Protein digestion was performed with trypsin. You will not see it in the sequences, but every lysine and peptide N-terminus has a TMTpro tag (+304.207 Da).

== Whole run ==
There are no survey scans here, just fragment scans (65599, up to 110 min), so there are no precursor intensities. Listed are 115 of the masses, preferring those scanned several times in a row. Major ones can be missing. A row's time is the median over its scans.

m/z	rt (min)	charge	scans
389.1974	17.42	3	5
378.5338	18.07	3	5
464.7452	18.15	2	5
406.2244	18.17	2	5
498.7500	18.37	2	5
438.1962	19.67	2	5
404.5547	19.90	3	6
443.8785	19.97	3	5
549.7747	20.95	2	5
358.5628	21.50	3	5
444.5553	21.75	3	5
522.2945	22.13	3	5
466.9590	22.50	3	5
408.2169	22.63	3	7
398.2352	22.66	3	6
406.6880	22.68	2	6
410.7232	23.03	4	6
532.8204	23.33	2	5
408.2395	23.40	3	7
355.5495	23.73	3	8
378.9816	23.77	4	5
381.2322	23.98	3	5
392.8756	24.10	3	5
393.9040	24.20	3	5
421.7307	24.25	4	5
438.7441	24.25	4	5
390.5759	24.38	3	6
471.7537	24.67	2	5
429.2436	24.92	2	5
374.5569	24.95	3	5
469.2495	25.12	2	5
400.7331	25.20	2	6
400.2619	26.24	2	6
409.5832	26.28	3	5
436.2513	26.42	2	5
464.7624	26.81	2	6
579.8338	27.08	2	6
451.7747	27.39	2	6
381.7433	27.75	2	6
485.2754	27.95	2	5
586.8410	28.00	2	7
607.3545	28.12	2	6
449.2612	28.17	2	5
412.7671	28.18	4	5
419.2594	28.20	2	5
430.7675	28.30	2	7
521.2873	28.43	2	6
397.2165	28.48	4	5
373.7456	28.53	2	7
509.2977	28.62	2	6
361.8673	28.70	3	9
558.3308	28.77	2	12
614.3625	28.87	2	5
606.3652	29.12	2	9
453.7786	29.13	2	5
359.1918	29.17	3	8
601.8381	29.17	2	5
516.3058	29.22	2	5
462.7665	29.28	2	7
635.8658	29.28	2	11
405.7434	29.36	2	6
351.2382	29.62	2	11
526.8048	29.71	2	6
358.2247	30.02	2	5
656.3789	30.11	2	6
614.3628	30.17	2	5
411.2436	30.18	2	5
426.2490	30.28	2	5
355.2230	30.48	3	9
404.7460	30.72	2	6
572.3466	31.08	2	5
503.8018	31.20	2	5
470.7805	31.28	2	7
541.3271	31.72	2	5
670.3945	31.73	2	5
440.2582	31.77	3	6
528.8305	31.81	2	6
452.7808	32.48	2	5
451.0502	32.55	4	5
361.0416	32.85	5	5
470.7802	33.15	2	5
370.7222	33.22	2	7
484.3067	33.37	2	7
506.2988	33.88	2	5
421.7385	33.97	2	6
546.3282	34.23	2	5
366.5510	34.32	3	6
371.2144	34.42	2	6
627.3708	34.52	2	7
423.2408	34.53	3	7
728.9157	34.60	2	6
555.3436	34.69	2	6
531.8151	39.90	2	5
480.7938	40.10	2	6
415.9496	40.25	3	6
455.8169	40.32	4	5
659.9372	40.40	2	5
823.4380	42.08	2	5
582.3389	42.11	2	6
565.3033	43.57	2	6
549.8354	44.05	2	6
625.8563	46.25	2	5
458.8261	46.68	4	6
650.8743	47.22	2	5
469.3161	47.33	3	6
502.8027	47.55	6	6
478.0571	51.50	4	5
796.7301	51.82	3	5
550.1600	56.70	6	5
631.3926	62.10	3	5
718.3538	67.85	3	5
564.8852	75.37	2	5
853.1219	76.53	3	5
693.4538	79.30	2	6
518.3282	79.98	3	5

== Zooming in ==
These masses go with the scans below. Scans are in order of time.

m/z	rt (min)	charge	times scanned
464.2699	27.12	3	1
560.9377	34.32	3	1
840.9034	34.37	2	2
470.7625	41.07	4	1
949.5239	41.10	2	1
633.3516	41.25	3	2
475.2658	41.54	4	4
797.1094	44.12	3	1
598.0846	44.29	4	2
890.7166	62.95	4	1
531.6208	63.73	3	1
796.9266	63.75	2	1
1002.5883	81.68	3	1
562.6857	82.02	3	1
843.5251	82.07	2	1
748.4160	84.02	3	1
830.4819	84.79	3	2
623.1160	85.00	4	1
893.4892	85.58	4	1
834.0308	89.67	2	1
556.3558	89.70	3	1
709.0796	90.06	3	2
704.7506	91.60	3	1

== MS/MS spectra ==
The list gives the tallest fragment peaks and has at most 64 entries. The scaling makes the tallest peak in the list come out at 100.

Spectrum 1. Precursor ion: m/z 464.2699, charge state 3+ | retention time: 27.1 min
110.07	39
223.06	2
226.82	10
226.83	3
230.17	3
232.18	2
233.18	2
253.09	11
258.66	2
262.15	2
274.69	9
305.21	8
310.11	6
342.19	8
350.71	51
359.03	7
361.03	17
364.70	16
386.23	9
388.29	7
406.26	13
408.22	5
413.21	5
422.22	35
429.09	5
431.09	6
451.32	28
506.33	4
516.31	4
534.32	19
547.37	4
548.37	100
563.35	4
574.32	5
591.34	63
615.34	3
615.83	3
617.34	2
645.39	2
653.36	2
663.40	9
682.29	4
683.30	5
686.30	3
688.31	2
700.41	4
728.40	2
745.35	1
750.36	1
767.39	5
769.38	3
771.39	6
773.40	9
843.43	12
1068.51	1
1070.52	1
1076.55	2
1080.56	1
Possible peptides:
* TQGHDPK, probability 99%
Fragment annotation:
ion	m/z
y1+	451.32
y2+	548.37
y2++	274.69
y3+	663.40
b1+	406.26
b2+	534.32
b3+	591.34
b4+	728.40
b4++	364.70
b5+	843.43
b5++	422.22
y3-H2O+	645.39
b2-H2O+	516.31
b3-NH3+	574.32
b5-H2O++	413.21
a2+	506.33
a3+	563.35
a4+	700.41
int(HD)	253.09
int(GHD)	310.11
immonium H	110.07
whole tag	305.21

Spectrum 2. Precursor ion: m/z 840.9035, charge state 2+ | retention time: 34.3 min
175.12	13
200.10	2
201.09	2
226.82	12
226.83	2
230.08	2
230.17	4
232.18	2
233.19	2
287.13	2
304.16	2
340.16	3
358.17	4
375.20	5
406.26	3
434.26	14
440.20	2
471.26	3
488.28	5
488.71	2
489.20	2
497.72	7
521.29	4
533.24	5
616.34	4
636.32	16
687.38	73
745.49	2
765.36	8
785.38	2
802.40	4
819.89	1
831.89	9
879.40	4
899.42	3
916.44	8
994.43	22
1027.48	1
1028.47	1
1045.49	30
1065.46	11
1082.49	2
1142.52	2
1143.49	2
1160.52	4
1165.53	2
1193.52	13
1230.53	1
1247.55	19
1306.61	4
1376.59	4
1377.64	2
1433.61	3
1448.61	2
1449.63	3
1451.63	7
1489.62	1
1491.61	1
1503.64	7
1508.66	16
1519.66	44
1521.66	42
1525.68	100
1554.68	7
Possible peptides:
* ESDENDAQIAER, probability 99%
Fragment annotation:
ion	m/z
y1+	175.12
y2+	304.16
y3+	375.20
y4+	488.28
y5+	616.34
y6+	687.38
y7+	802.40
y8+	916.44
y9+	1045.49
y10+	1160.52
y11+	1247.55
b1+	434.26
b2+	521.29
b3+	636.32
b4+	765.36
b5+	879.40
b6+	994.43
b7+	1065.46
b8+	1193.52
b9+	1306.61
b10+	1377.64
y2-NH3+	287.13
y3-NH3+	358.17
y4-NH3+	471.26
y7-NH3+	785.38
y8-NH3+	899.42
y9-H2O+	1027.48
y9-NH3+	1028.47
y10-NH3+	1143.49
y11-NH3+	1230.53
a1+	406.26
a8+	1165.53
parent-H2O++	831.89
int(AQ)	200.10
int(AE)	201.09
int(ND)	230.08

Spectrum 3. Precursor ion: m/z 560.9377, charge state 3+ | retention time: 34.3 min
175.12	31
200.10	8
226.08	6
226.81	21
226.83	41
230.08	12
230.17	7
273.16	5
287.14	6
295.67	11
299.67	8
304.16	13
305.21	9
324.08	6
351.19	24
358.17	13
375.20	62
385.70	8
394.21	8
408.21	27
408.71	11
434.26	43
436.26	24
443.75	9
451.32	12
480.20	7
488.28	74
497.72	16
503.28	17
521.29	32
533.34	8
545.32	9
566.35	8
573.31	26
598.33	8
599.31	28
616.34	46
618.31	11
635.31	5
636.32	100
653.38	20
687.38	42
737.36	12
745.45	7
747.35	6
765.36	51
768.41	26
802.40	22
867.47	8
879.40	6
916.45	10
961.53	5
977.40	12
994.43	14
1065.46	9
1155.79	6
Same neutral mass as scan 2, in a different charge state and at about the same time. The peaks in common include that scan's y1+, y2+, y3+, y4+, y5+, y6+, y7+ and y8+.
Possible peptides:
* ESDENDAQIAER, probability 99%
Fragment annotation:
ion	m/z
y1+	175.12
y2+	304.16
y3+	375.20
y4+	488.28
y5+	616.34
y6+	687.38
y7+	802.40
y8+	916.45
b1+	434.26
b2+	521.29
b3+	636.32
b4+	765.36
b5+	879.40
b6+	994.43
b7+	1065.46
y2-NH3+	287.14
y3-NH3+	358.17
y5-H2O+	598.33
y5-NH3+	599.31
y5-H2O++	299.67
b2-H2O+	503.28
b3-H2O+	618.31
b4-H2O+	747.35
b6-NH3+	977.40
a4+	737.36
int(AQ)	200.10
int(ND)	230.08
whole tag	305.21

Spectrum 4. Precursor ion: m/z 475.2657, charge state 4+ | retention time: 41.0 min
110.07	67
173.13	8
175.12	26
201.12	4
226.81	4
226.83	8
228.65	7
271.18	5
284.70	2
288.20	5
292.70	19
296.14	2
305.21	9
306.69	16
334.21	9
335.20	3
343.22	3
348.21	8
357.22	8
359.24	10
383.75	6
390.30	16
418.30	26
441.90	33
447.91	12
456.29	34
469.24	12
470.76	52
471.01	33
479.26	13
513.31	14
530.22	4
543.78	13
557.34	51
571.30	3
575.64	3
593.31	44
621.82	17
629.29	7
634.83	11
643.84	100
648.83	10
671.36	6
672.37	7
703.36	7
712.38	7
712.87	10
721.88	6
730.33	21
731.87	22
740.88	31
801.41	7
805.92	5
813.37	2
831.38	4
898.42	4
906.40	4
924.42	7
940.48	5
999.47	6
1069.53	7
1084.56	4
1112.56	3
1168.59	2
Possible peptides:
* IGHTVEREDTPAIR, probability 99%
Fragment annotation:
ion	m/z
y1+	175.12
y2+	288.20
y3+	359.24
y4+	456.29
y4++	228.65
y5+	557.34
y6+	672.37
y7+	801.41
y8++	479.26
y9++	543.78
y10++	593.31
y11++	643.84
y13++	740.88
b1+	418.30
b3++	306.69
b4++	357.22
b9++	671.36
b9+++	447.91
b10++	721.88
b12++	805.92
y2-NH3+	271.18
y8-NH3+	940.48
y9-NH3+	1069.53
y10-NH3+	1168.59
y11-H2O++	634.83
y12-H2O++	703.36
y13-H2O++	731.87
b4-H2O++	348.21
b10-H2O++	712.87
a1+	390.30
parent-H2O++++	470.76
parent-NH3++++	471.01
int(TV-CO)	173.13
int(TV)	201.12
int(GHT)	296.14
int(ERED)	530.22
immonium H	110.07
whole tag	305.21

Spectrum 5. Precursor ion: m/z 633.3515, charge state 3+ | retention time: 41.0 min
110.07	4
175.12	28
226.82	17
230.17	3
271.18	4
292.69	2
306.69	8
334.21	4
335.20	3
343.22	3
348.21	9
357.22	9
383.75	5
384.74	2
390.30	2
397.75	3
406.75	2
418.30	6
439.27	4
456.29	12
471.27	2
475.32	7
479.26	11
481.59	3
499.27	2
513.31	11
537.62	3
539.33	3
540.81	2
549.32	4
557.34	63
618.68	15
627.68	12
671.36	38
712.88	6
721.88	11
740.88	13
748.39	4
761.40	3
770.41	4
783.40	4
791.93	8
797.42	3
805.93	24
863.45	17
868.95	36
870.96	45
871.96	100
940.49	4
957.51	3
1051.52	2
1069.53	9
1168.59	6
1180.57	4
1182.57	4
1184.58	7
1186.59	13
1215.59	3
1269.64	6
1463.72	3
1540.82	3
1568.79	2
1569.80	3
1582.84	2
The same neutral mass as scan 4, at another charge and at about the same time. Shared peaks include that scan's b9++, b10++, b12++, y1+, y4+, y5+, y8++ and y13++.
Possible peptides:
* IGHTVEREDTPAIR, probability 99%
Fragment annotation:
ion	m/z
y1+	175.12
y4+	456.29
y5+	557.34
y8+	957.51
y8++	479.26
y13++	740.88
b1+	418.30
b2+	475.32
b3++	306.69
b4++	357.22
b5++	406.75
b6++	471.27
b7++	549.32
b9++	671.36
b10++	721.88
b11++	770.41
b12++	805.93
y2-NH3+	271.18
y4-NH3+	439.27
y5-H2O+	539.33
y7-H2O+	783.40
y8-NH3+	940.49
y9-NH3+	1069.53
y10-NH3+	1168.59
y11-NH3+	1269.64
y13-NH3+	1463.72
b4-H2O++	348.21
b5-H2O++	397.75
b7-NH3++	540.81
b10-H2O++	712.88
b11-H2O++	761.40
b12-NH3++	797.42
a1+	390.30
parent-NH3+++	627.68
immonium H	110.07

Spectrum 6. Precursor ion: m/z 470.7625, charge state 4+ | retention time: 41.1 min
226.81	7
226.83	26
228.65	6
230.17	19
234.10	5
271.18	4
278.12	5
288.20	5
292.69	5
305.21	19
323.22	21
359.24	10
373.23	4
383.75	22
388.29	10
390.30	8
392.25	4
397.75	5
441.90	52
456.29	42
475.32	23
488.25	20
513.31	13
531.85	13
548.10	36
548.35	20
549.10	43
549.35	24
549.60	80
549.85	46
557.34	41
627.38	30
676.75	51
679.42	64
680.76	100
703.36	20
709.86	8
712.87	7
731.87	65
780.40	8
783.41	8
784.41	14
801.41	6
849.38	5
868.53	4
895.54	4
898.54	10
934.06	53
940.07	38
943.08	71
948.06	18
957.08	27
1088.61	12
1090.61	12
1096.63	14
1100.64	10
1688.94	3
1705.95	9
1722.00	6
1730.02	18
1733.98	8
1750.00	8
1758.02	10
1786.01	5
Compared with scan 5, the neutral mass is about 18.01 Da lighter. Shared peaks include scan 5's b2+, y4+ and y5+. Moved by the same mass, divided by the ion's charge: scan 5's b5++ to 397.75, b10++ to 712.87, y13++ to 731.87.
Possible peptides:
* IGHT(-h2o)VEREDTPAIR, probability 75%
* IGHTVE(-h2o)REDTPAIR, probability 10%
These differ only in where the modification sits.
Fragment annotation under the best match:
ion	m/z
y2+	288.20
y3+	359.24
y4+	456.29
y4++	228.65
y5+	557.34
y7+	801.41
y12++	703.36
y13++	731.87
y13+++	488.25
b2+	475.32
b5++	397.75
b9+++	441.90
b10++	712.87
y2-NH3+	271.18
y7-H2O+	783.41
a1+	390.30
int(GHT(-h2o))	278.12
whole tag	305.21

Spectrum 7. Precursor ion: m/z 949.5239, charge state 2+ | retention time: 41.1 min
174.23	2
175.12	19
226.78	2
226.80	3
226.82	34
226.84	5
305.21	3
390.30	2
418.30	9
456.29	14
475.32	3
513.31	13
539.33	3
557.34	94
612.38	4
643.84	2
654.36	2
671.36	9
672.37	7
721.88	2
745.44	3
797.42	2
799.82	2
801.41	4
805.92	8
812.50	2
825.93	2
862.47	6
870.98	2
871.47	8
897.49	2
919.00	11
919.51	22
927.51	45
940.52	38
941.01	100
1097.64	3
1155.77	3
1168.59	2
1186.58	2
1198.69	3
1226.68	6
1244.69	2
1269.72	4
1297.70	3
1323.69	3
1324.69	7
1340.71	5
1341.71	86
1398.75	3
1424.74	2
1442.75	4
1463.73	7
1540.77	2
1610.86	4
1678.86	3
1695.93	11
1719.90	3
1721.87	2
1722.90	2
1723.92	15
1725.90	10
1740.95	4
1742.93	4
Same neutral mass as scan 4, at another charge and at about the same time. Shared peaks include scan 4's b10++, b12++, y1+, y4+, y5+, y6+, y7+ and y11++.
Possible peptides:
* IGHTVEREDTPAIR, probability 99%
Fragment annotation:
ion	m/z
y1+	175.12
y4+	456.29
y5+	557.34
y6+	672.37
y7+	801.41
y11++	643.84
b1+	418.30
b2+	475.32
b3+	612.38
b5+	812.50
b7+	1097.64
b8+	1226.68
b9+	1341.71
b9++	671.36
b10+	1442.75
b10++	721.88
b12+	1610.86
b12++	805.92
b13+	1723.92
b13++	862.47
y5-H2O+	539.33
y6-H2O+	654.36
y10-NH3+	1168.59
y13-NH3+	1463.73
b9-H2O+	1323.69
b9-NH3+	1324.69
b10-H2O+	1424.74
b12-NH3++	797.42
a1+	390.30
a8+	1198.69
a13+	1695.93
parent-H2O++	940.52
parent-NH3++	941.01
whole tag	305.21

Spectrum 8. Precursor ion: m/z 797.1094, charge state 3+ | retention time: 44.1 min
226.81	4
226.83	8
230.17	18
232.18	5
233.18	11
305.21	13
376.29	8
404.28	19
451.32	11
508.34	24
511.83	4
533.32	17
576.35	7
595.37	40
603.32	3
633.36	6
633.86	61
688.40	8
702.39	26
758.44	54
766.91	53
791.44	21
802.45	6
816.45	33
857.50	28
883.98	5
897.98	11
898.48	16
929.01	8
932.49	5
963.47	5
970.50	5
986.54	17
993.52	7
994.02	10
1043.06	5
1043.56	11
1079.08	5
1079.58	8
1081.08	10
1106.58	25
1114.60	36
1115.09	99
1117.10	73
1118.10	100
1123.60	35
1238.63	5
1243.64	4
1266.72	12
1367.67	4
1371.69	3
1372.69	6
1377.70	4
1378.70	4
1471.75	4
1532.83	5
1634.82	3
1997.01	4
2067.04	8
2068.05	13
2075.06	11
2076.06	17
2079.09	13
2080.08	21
Possible peptides:
* VEGKEDHEVYSGK, probability 99%
Fragment annotation:
ion	m/z
y1+	451.32
y2+	508.34
y3+	595.37
y4+	758.44
y5+	857.50
y6+	986.54
y7+	1123.60
y8+	1238.63
y9+	1367.67
y11++	929.01
y12++	993.52
b1+	404.28
b2+	533.32
b4++	511.83
b5++	576.35
b6+	1266.72
b6++	633.86
b7++	702.39
b8+	1532.83
b8++	766.91
b9++	816.45
b10++	897.98
y7-NH3+	1106.58
b11-H2O++	932.49
a1+	376.29
parent-NH3+++	791.44
whole tag	305.21
b10++ isotope	898.48
y12++ isotope	994.02

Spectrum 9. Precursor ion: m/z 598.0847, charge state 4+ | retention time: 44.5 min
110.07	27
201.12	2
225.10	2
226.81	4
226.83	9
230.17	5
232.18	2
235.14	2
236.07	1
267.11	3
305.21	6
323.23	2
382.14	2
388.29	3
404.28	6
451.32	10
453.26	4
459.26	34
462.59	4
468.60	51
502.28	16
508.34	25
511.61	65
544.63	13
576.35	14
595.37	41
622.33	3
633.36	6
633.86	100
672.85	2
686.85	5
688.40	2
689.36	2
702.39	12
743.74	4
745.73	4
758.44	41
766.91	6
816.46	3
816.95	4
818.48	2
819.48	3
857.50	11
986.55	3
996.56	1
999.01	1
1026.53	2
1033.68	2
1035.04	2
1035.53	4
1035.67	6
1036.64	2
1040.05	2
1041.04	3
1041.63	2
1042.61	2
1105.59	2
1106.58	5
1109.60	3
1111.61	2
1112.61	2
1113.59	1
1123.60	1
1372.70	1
Same neutral mass as scan 8, at another charge and at about the same time. The peaks in common include that scan's b8++, y1+, y2+, y3+, y4+, y5+, y6+ and y7+.
Possible peptides:
* VEGKEDHEVYSGK, probability 99%
Fragment annotation:
ion	m/z
y1+	451.32
y2+	508.34
y3+	595.37
y4+	758.44
y5+	857.50
y6+	986.55
y7+	1123.60
b1+	404.28
b5++	576.35
b6++	633.86
b7++	702.39
b7+++	468.60
b8++	766.91
b8+++	511.61
b9+++	544.63
y7-H2O+	1105.59
y7-NH3+	1106.58
int(HE)	267.11
int(EDH)	382.14
immonium H	110.07
whole tag	305.21

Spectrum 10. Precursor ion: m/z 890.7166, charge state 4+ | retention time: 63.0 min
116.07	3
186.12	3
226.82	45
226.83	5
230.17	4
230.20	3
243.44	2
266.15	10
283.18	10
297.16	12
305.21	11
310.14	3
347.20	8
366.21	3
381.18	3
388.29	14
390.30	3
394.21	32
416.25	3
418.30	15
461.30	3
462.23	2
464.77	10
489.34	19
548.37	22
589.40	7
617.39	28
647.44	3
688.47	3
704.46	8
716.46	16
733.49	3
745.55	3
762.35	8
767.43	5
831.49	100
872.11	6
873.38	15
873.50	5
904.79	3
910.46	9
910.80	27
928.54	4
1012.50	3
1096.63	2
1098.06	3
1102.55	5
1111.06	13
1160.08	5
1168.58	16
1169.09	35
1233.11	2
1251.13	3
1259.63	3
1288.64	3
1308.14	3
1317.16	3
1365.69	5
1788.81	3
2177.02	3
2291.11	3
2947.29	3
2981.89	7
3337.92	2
Possible peptides:
* LAQVDPPAQPTMETQDRVETENTGVKP, probability 99%
Fragment annotation:
ion	m/z
y1+	116.07
y2+	548.37
y3+	647.44
y4+	704.46
y11++	767.43
y18++	1168.58
y22+++	910.46
b1+	418.30
b2+	489.34
b3+	617.39
b4+	716.46
b5+	831.49
b6+	928.54
b8+	1096.63
y17-H2O++	1111.06
y18-NH3++	1160.08
y20-NH3++	1259.63
y21-NH3++	1308.14
a1+	390.30
a3+	589.40
a4+	688.47
int(PPA)	266.15
int(PAQ)	297.16
int(DPP)	310.14
int(DPPA)	381.18
int(PPAQ)	394.21
whole tag	305.21
y22+++ isotope	910.80
y18++ isotope	1169.09

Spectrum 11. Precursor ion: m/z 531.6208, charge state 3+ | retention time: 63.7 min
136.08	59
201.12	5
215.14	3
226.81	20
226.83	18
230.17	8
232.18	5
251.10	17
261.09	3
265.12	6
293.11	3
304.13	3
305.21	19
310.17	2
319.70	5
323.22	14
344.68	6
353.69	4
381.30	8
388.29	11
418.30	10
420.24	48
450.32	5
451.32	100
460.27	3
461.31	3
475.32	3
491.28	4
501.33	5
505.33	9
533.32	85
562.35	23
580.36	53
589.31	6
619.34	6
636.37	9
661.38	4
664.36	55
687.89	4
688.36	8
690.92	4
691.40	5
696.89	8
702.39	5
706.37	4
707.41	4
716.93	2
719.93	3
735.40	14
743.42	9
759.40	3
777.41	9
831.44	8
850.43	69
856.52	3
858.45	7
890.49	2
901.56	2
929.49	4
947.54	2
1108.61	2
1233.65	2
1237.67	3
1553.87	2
Possible peptides:
* DLMADYEK, probability 99%
Fragment annotation:
ion	m/z
y1+	451.32
y2+	580.36
y3+	743.42
y4+	858.45
y5+	929.49
b1+	420.24
b2+	533.32
b3+	664.36
b4+	735.40
b5+	850.43
y2-H2O+	562.35
a2+	505.33
a3+	636.37
a4+	707.41
int(YE-CO)	265.12
int(YE)	293.11
immonium Y	136.08
whole tag	305.21

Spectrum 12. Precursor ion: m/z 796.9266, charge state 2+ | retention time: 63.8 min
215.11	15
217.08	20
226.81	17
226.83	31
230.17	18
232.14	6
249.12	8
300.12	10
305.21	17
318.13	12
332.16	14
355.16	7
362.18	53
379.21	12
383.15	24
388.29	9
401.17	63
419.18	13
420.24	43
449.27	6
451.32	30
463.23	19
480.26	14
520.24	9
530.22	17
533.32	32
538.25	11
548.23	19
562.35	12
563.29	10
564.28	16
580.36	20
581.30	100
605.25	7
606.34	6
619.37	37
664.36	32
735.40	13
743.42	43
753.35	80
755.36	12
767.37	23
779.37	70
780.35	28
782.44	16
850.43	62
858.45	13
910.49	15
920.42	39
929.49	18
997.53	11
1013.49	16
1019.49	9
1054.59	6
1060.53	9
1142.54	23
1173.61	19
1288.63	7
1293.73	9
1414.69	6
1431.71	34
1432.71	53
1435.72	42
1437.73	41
Same neutral mass as scan 11, in a different charge state and at about the same time. Shared peaks include that scan's b3+, b4+, b5+, y1+, y2+, y3+, y4+ and y5+.
Possible peptides:
* DLMADYEK, probability 99%
Fragment annotation:
ion	m/z
y1+	451.32
y2+	580.36
y3+	743.42
y4+	858.45
y5+	929.49
y6+	1060.53
y7+	1173.61
b1+	420.24
b2+	533.32
b3+	664.36
b4+	735.40
b5+	850.43
b6+	1013.49
b7+	1142.54
y2-H2O+	562.35
whole tag	305.21
Probable second peptide in the scan: GSLGYQSPEQTDAIGGAGATVGESMNVQR/4 at m/z 796.89, with b2+ 449.27, b4+ 619.37, b5+ 782.44, b6+ 910.49, y8+ 920.42, b7+ 997.53, y9+ 1019.49

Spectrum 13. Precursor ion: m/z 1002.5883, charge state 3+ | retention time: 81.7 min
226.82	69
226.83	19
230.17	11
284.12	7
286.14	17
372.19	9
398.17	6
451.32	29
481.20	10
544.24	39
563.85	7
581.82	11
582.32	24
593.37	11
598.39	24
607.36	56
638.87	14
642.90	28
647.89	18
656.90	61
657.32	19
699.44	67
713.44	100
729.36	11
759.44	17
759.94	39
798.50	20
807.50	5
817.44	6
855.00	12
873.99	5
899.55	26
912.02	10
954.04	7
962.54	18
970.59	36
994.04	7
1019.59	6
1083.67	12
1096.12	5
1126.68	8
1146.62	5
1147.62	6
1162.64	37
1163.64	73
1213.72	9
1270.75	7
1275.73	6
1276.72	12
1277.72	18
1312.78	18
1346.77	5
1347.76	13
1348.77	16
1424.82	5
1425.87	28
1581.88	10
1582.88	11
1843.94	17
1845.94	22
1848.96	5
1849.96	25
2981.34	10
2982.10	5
Possible peptides:
* FKGNASVLPANNTLATVTFK, probability 99%
Fragment annotation:
ion	m/z
y1+	451.32
y2+	598.39
y3+	699.44
y4+	798.50
y5+	899.55
y6+	970.59
y7+	1083.67
b5+	1126.68
b5++	563.85
b6+	1213.72
b6++	607.36
b7+	1312.78
b7++	656.90
b8+	1425.87
b8++	713.44
b7-H2O++	647.89
b16-NH3++	1096.12

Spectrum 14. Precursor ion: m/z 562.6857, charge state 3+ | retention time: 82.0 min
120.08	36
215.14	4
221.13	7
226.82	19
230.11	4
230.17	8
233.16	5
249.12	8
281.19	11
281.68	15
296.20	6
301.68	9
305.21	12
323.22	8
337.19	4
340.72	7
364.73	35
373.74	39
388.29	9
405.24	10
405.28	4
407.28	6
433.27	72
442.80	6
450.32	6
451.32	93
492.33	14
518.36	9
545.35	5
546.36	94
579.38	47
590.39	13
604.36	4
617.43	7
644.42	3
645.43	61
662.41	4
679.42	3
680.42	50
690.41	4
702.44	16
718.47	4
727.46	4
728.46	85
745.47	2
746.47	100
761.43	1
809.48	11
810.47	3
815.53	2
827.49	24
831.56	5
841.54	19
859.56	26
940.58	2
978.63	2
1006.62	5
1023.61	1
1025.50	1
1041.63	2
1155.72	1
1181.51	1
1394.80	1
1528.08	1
Possible peptides:
* QLVTIFTQK, probability 99%
Fragment annotation:
ion	m/z
y1+	451.32
y2+	579.38
y3+	680.42
y3++	340.72
y4+	827.49
y5+	940.58
y6+	1041.63
b1+	433.27
b2+	546.36
b3+	645.43
b4+	746.47
b5+	859.56
b6+	1006.62
y2-NH3++	281.68
y3-H2O+	662.41
y4-H2O+	809.48
y4-NH3+	810.47
y4-H2O++	405.24
y6-H2O+	1023.61
b4-H2O+	728.46
b5-H2O+	841.54
a1+	405.28
a2+	518.36
a3+	617.43
a4+	718.47
a5+	831.56
a6+	978.63
int(TI)	215.14
int(FT-CO)	221.13
int(TQ)	230.11
int(FT)	249.12
immonium F	120.08
whole tag	305.21

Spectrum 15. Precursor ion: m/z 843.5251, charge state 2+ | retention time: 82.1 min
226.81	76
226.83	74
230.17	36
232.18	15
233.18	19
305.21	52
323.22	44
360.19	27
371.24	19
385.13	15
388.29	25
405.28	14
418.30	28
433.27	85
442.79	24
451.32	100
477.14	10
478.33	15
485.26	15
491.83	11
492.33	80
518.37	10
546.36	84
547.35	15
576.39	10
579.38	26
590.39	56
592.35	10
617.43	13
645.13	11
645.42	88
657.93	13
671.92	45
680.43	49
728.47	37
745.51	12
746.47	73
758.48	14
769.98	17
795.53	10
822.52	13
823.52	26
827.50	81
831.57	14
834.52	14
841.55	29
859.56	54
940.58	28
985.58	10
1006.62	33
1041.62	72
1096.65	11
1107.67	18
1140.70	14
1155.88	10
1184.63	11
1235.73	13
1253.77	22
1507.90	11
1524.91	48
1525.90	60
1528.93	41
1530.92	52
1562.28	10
Same neutral mass as scan 14, at another charge and at about the same time. The peaks in common include scan 14's b5+, b6+, y1+, y2+, y3+, y4+, y5+ and y6+.
Possible peptides:
* QLVTIFTQK, probability 99%
Fragment annotation:
ion	m/z
y1+	451.32
y2+	579.38
y3+	680.43
y4+	827.50
y5+	940.58
y6+	1041.62
y7+	1140.70
y8+	1253.77
b1+	433.27
b2+	546.36
b3+	645.42
b4+	746.47
b5+	859.56
b6+	1006.62
b7+	1107.67
b8+	1235.73
b4-H2O+	728.47
b5-H2O+	841.55
a1+	405.28
a2+	518.37
a3+	617.43
parent-H2O++	834.52
whole tag	305.21

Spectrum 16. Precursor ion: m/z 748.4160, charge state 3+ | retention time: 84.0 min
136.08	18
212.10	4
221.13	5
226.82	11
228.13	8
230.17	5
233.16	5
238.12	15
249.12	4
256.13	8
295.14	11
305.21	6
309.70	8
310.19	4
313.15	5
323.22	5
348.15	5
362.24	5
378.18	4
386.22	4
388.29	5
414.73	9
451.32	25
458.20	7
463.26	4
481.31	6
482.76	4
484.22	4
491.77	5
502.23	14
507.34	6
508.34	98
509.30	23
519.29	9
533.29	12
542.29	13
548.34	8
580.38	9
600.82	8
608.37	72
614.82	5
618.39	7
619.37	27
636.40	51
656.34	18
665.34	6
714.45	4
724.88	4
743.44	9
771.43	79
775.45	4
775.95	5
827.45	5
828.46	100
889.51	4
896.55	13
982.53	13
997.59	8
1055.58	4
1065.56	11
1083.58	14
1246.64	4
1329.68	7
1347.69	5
Possible peptides:
* GFVYGPGTYTFLQGK, probability 99%
Fragment annotation:
ion	m/z
y1+	451.32
y2+	508.34
y3+	636.40
y5+	896.55
y6+	997.59
b1+	362.24
b2+	509.30
b3+	608.37
b4+	771.43
b5+	828.46
b7+	982.53
b8+	1083.58
b9+	1246.64
b10+	1347.69
y3-H2O+	618.39
y3-NH3+	619.37
y3-NH3++	310.19
b8-H2O+	1065.56
b10-H2O+	1329.68
a2+	481.31
a3+	580.38
a4+	743.44
a8+	1055.58
int(GPG)	212.10
int(TF-CO)	221.13
int(PGT-H2O)	238.12
int(TF)	249.12
int(PGT)	256.13
int(GPGT)	313.15
immonium Y	136.08
whole tag	305.21

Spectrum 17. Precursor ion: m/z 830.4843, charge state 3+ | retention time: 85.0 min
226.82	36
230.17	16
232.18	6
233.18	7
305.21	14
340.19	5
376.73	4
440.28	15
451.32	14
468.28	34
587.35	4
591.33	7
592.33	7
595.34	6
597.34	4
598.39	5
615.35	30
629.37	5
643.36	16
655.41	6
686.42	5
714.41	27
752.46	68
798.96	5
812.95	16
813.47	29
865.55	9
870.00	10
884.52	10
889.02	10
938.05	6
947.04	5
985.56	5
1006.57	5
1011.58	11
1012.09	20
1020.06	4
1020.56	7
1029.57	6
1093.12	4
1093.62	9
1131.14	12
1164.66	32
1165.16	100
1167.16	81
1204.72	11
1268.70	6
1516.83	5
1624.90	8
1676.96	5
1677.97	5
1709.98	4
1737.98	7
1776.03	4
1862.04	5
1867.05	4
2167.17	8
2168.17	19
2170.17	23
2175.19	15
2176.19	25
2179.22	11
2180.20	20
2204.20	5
Possible peptides:
* YFVVATGSRPIEIPGFK, probability 99%
Fragment annotation:
ion	m/z
y1+	451.32
y2+	598.39
y3+	655.41
y4+	752.46
y4++	376.73
y5+	865.55
y8+	1204.72
y13+	1676.96
y14+	1776.03
y15++	938.05
y16++	1011.58
b1+	468.28
b2+	615.35
b3+	714.41
b5+	884.52
b6+	985.56
b9++	643.36
b12+	1624.90
b12++	812.95
b13+	1737.98
b16++	1020.06
b2-H2O+	597.34
b9-NH3+	1268.70
a1+	440.28
a2+	587.35
a3+	686.42
a13+	1709.98
int(PIE)	340.19
whole tag	305.21
y16++ isotope	1012.09
b16++ isotope	1020.56
y13+ isotope	1677.97

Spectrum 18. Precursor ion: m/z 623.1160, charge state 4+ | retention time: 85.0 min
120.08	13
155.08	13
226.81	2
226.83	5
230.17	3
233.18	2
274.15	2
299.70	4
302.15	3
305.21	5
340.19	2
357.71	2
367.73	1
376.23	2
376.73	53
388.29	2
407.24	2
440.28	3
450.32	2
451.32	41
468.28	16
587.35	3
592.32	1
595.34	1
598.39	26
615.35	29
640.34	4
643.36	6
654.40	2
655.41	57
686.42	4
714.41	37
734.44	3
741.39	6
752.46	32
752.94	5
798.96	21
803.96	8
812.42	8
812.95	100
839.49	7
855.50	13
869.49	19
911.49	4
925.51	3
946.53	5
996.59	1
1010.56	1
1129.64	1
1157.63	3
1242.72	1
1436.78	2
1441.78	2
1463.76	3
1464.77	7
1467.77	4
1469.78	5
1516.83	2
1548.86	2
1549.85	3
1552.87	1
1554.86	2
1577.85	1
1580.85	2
The same neutral mass as scan 17, at another charge and at about the same time. Shared peaks include scan 17's b3+, b9++, b12++, y1+, y2+, y3+, y4+ and y4++.
Possible peptides:
* YFVVATGSRPIEIPGFK, probability 99%
Fragment annotation:
ion	m/z
y1+	451.32
y2+	598.39
y2++	299.70
y3+	655.41
y4+	752.46
y4++	376.73
y11++	752.94
b1+	468.28
b2+	615.35
b3+	714.41
b9++	643.36
b12++	812.95
b13++	869.49
b15++	946.53
a1+	440.28
a2+	587.35
a3+	686.42
int(PG)	155.08
int(PGF)	302.15
int(PIE)	340.19
immonium F	120.08
whole tag	305.21

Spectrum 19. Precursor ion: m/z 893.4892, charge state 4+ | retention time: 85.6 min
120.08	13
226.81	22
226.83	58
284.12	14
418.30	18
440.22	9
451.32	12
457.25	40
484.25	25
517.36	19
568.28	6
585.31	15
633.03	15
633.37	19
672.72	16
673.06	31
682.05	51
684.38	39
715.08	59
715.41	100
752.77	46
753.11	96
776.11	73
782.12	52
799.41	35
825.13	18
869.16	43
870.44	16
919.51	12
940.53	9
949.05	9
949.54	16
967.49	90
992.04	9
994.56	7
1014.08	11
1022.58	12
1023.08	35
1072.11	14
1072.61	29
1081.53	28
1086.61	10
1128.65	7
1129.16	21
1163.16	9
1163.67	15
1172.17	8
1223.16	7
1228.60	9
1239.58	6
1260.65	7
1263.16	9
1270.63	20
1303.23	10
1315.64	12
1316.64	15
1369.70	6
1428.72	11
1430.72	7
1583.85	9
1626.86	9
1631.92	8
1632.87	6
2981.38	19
Possible peptides:
* AVRTEGKQSPFSFVLSFNPADVQPNAR, probability 90%
Fragment annotation:
ion	m/z
y4+	457.25
y5+	585.31
y6+	684.38
y7+	799.41
y8+	870.44
y9+	967.49
y9++	484.25
y10+	1081.53
y11+	1228.60
y12+	1315.64
y13+	1428.72
b12++	949.05
b12+++	633.03
b13++	1022.58
b13+++	682.05
b14++	1072.11
b14+++	715.08
b15++	1128.65
b15+++	752.77
b16++	1172.17
y4-NH3+	440.22
y5-NH3+	568.28
b12-NH3++	940.53
b16-H2O++	1163.16
int(PAD)	284.12
immonium F	120.08
b12+++ isotope	633.37
b14+++ isotope	715.41
b15+++ isotope	753.11
b12++ isotope	949.54
b14++ isotope	1072.61
y12+ isotope	1316.64

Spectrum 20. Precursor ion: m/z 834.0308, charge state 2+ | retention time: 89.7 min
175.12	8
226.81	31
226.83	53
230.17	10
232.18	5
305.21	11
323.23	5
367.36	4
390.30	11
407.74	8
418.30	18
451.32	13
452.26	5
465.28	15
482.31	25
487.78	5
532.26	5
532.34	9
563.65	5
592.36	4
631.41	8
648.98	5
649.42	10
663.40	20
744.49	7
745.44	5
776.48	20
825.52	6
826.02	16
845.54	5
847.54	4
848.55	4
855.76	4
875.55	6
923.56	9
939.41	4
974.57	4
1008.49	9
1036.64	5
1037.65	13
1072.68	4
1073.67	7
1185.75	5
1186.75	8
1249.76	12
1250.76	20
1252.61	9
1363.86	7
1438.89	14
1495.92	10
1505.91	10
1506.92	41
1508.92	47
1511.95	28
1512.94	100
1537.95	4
Possible peptides:
* LNVLTLNLPPLR, probability 99%
Fragment annotation:
ion	m/z
y1+	175.12
y4+	482.31
y8+	923.56
y9+	1036.64
y11+	1249.76
b1+	418.30
b2+	532.34
b3+	631.41
b4+	744.49
b5+	845.54
b7+	1072.68
b8+	1185.75
y4-NH3+	465.28
a1+	390.30
parent-NH3++	825.52
whole tag	305.21

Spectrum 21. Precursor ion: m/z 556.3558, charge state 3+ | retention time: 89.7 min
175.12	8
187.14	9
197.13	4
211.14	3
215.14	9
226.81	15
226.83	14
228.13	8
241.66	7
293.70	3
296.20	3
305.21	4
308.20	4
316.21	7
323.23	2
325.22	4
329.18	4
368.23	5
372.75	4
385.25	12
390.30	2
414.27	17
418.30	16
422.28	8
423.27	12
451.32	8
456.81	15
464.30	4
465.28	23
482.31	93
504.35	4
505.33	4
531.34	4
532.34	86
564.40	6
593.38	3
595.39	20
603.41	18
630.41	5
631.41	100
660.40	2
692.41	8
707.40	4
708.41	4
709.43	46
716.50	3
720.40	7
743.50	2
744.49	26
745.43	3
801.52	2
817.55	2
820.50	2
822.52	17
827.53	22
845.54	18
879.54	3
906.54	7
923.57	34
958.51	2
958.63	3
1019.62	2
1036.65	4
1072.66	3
The same neutral mass as scan 20, in a different charge state and at about the same time. The peaks in common include scan 20's b3+, b4+, b5+, b7+, y1+, y4+, y8+ and y9+.
Possible peptides:
* LNVLTLNLPPLR, probability 99%
Fragment annotation:
ion	m/z
y1+	175.12
y3+	385.25
y4+	482.31
y4++	241.66
y5+	595.39
y6+	709.43
y7+	822.52
y8+	923.57
y9+	1036.65
b1+	418.30
b2+	532.34
b3+	631.41
b4+	744.49
b5+	845.54
b6+	958.63
b7+	1072.66
y3-NH3+	368.23
y4-H2O+	464.30
y4-NH3+	465.28
y6-NH3+	692.41
y8-NH3+	906.54
y9-NH3+	1019.62
b5-H2O+	827.53
a1+	390.30
a2+	504.35
a3+	603.41
a4+	716.50
a5+	817.55
int(LT-CO)	187.14
int(LT-H2O)	197.13
int(LP)	211.14
int(LT)	215.14
int(LN)	228.13
int(LPP)	308.20
int(TLN)	329.18
whole tag	305.21

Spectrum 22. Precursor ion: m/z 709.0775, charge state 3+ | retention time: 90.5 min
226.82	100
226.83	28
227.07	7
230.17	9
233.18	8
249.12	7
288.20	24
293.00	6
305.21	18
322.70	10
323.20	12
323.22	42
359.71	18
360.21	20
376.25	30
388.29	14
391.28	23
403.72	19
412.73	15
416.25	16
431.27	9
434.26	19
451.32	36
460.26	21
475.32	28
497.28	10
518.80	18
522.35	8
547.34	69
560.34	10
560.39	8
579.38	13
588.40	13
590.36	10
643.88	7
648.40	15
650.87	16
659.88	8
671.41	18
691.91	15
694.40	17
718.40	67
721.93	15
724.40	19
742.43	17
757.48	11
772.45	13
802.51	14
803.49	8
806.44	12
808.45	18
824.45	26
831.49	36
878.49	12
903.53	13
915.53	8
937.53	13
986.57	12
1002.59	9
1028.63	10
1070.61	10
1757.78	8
Possible peptides:
* APSYTLVGLFTGYK, probability 99%
Fragment annotation:
ion	m/z
y1+	451.32
y3+	671.41
y4+	772.45
y5++	460.26
b1+	376.25
b3+	560.34
b5+	824.45
b6+	937.53
b5-H2O+	806.44
whole tag	305.21

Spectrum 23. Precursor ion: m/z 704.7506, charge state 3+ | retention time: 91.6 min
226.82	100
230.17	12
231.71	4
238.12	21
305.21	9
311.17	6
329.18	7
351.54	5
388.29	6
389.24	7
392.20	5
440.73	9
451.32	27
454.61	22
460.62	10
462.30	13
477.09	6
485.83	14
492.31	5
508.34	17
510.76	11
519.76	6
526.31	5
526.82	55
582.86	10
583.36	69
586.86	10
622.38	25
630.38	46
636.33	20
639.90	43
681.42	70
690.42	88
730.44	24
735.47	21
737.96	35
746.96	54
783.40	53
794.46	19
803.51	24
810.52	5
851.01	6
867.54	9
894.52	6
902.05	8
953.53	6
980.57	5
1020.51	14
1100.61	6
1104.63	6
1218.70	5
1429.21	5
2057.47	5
Possible peptides:
* MAEFPASLLILNGK, probability 90%
Fragment annotation:
ion	m/z
y1+	451.32
y2+	508.34
y3+	622.38
y4+	735.47
b3+	636.33
b4+	783.40
b7-H2O+	1020.51
whole tag	305.21

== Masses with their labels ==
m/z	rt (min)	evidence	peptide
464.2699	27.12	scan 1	TQGHDPK
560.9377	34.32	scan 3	ESDENDAQIAER
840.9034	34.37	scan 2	ESDENDAQIAER
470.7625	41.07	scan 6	IGHT(-h2o)VEREDTPAIR (site uncertain)
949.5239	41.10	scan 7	IGHTVEREDTPAIR
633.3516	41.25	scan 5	IGHTVEREDTPAIR
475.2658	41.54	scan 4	IGHTVEREDTPAIR
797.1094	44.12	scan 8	VEGKEDHEVYSGK
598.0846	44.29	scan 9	VEGKEDHEVYSGK
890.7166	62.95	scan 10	LAQVDPPAQPTMETQDRVETENTGVKP
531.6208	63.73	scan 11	DLMADYEK
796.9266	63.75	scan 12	DLMADYEK
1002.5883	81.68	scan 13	FKGNASVLPANNTLATVTFK
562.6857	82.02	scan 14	QLVTIFTQK
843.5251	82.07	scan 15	QLVTIFTQK
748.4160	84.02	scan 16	GFVYGPGTYTFLQGK
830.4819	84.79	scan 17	YFVVATGSRPIEIPGFK
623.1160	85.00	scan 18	YFVVATGSRPIEIPGFK
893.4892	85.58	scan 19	AVRTEGKQSPFSFVLSFNPADVQPNAR
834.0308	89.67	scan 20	LNVLTLNLPPLR
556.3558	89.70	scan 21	LNVLTLNLPPLR
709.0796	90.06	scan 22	APSYTLVGLFTGYK
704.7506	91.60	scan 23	MAEFPASLLILNGK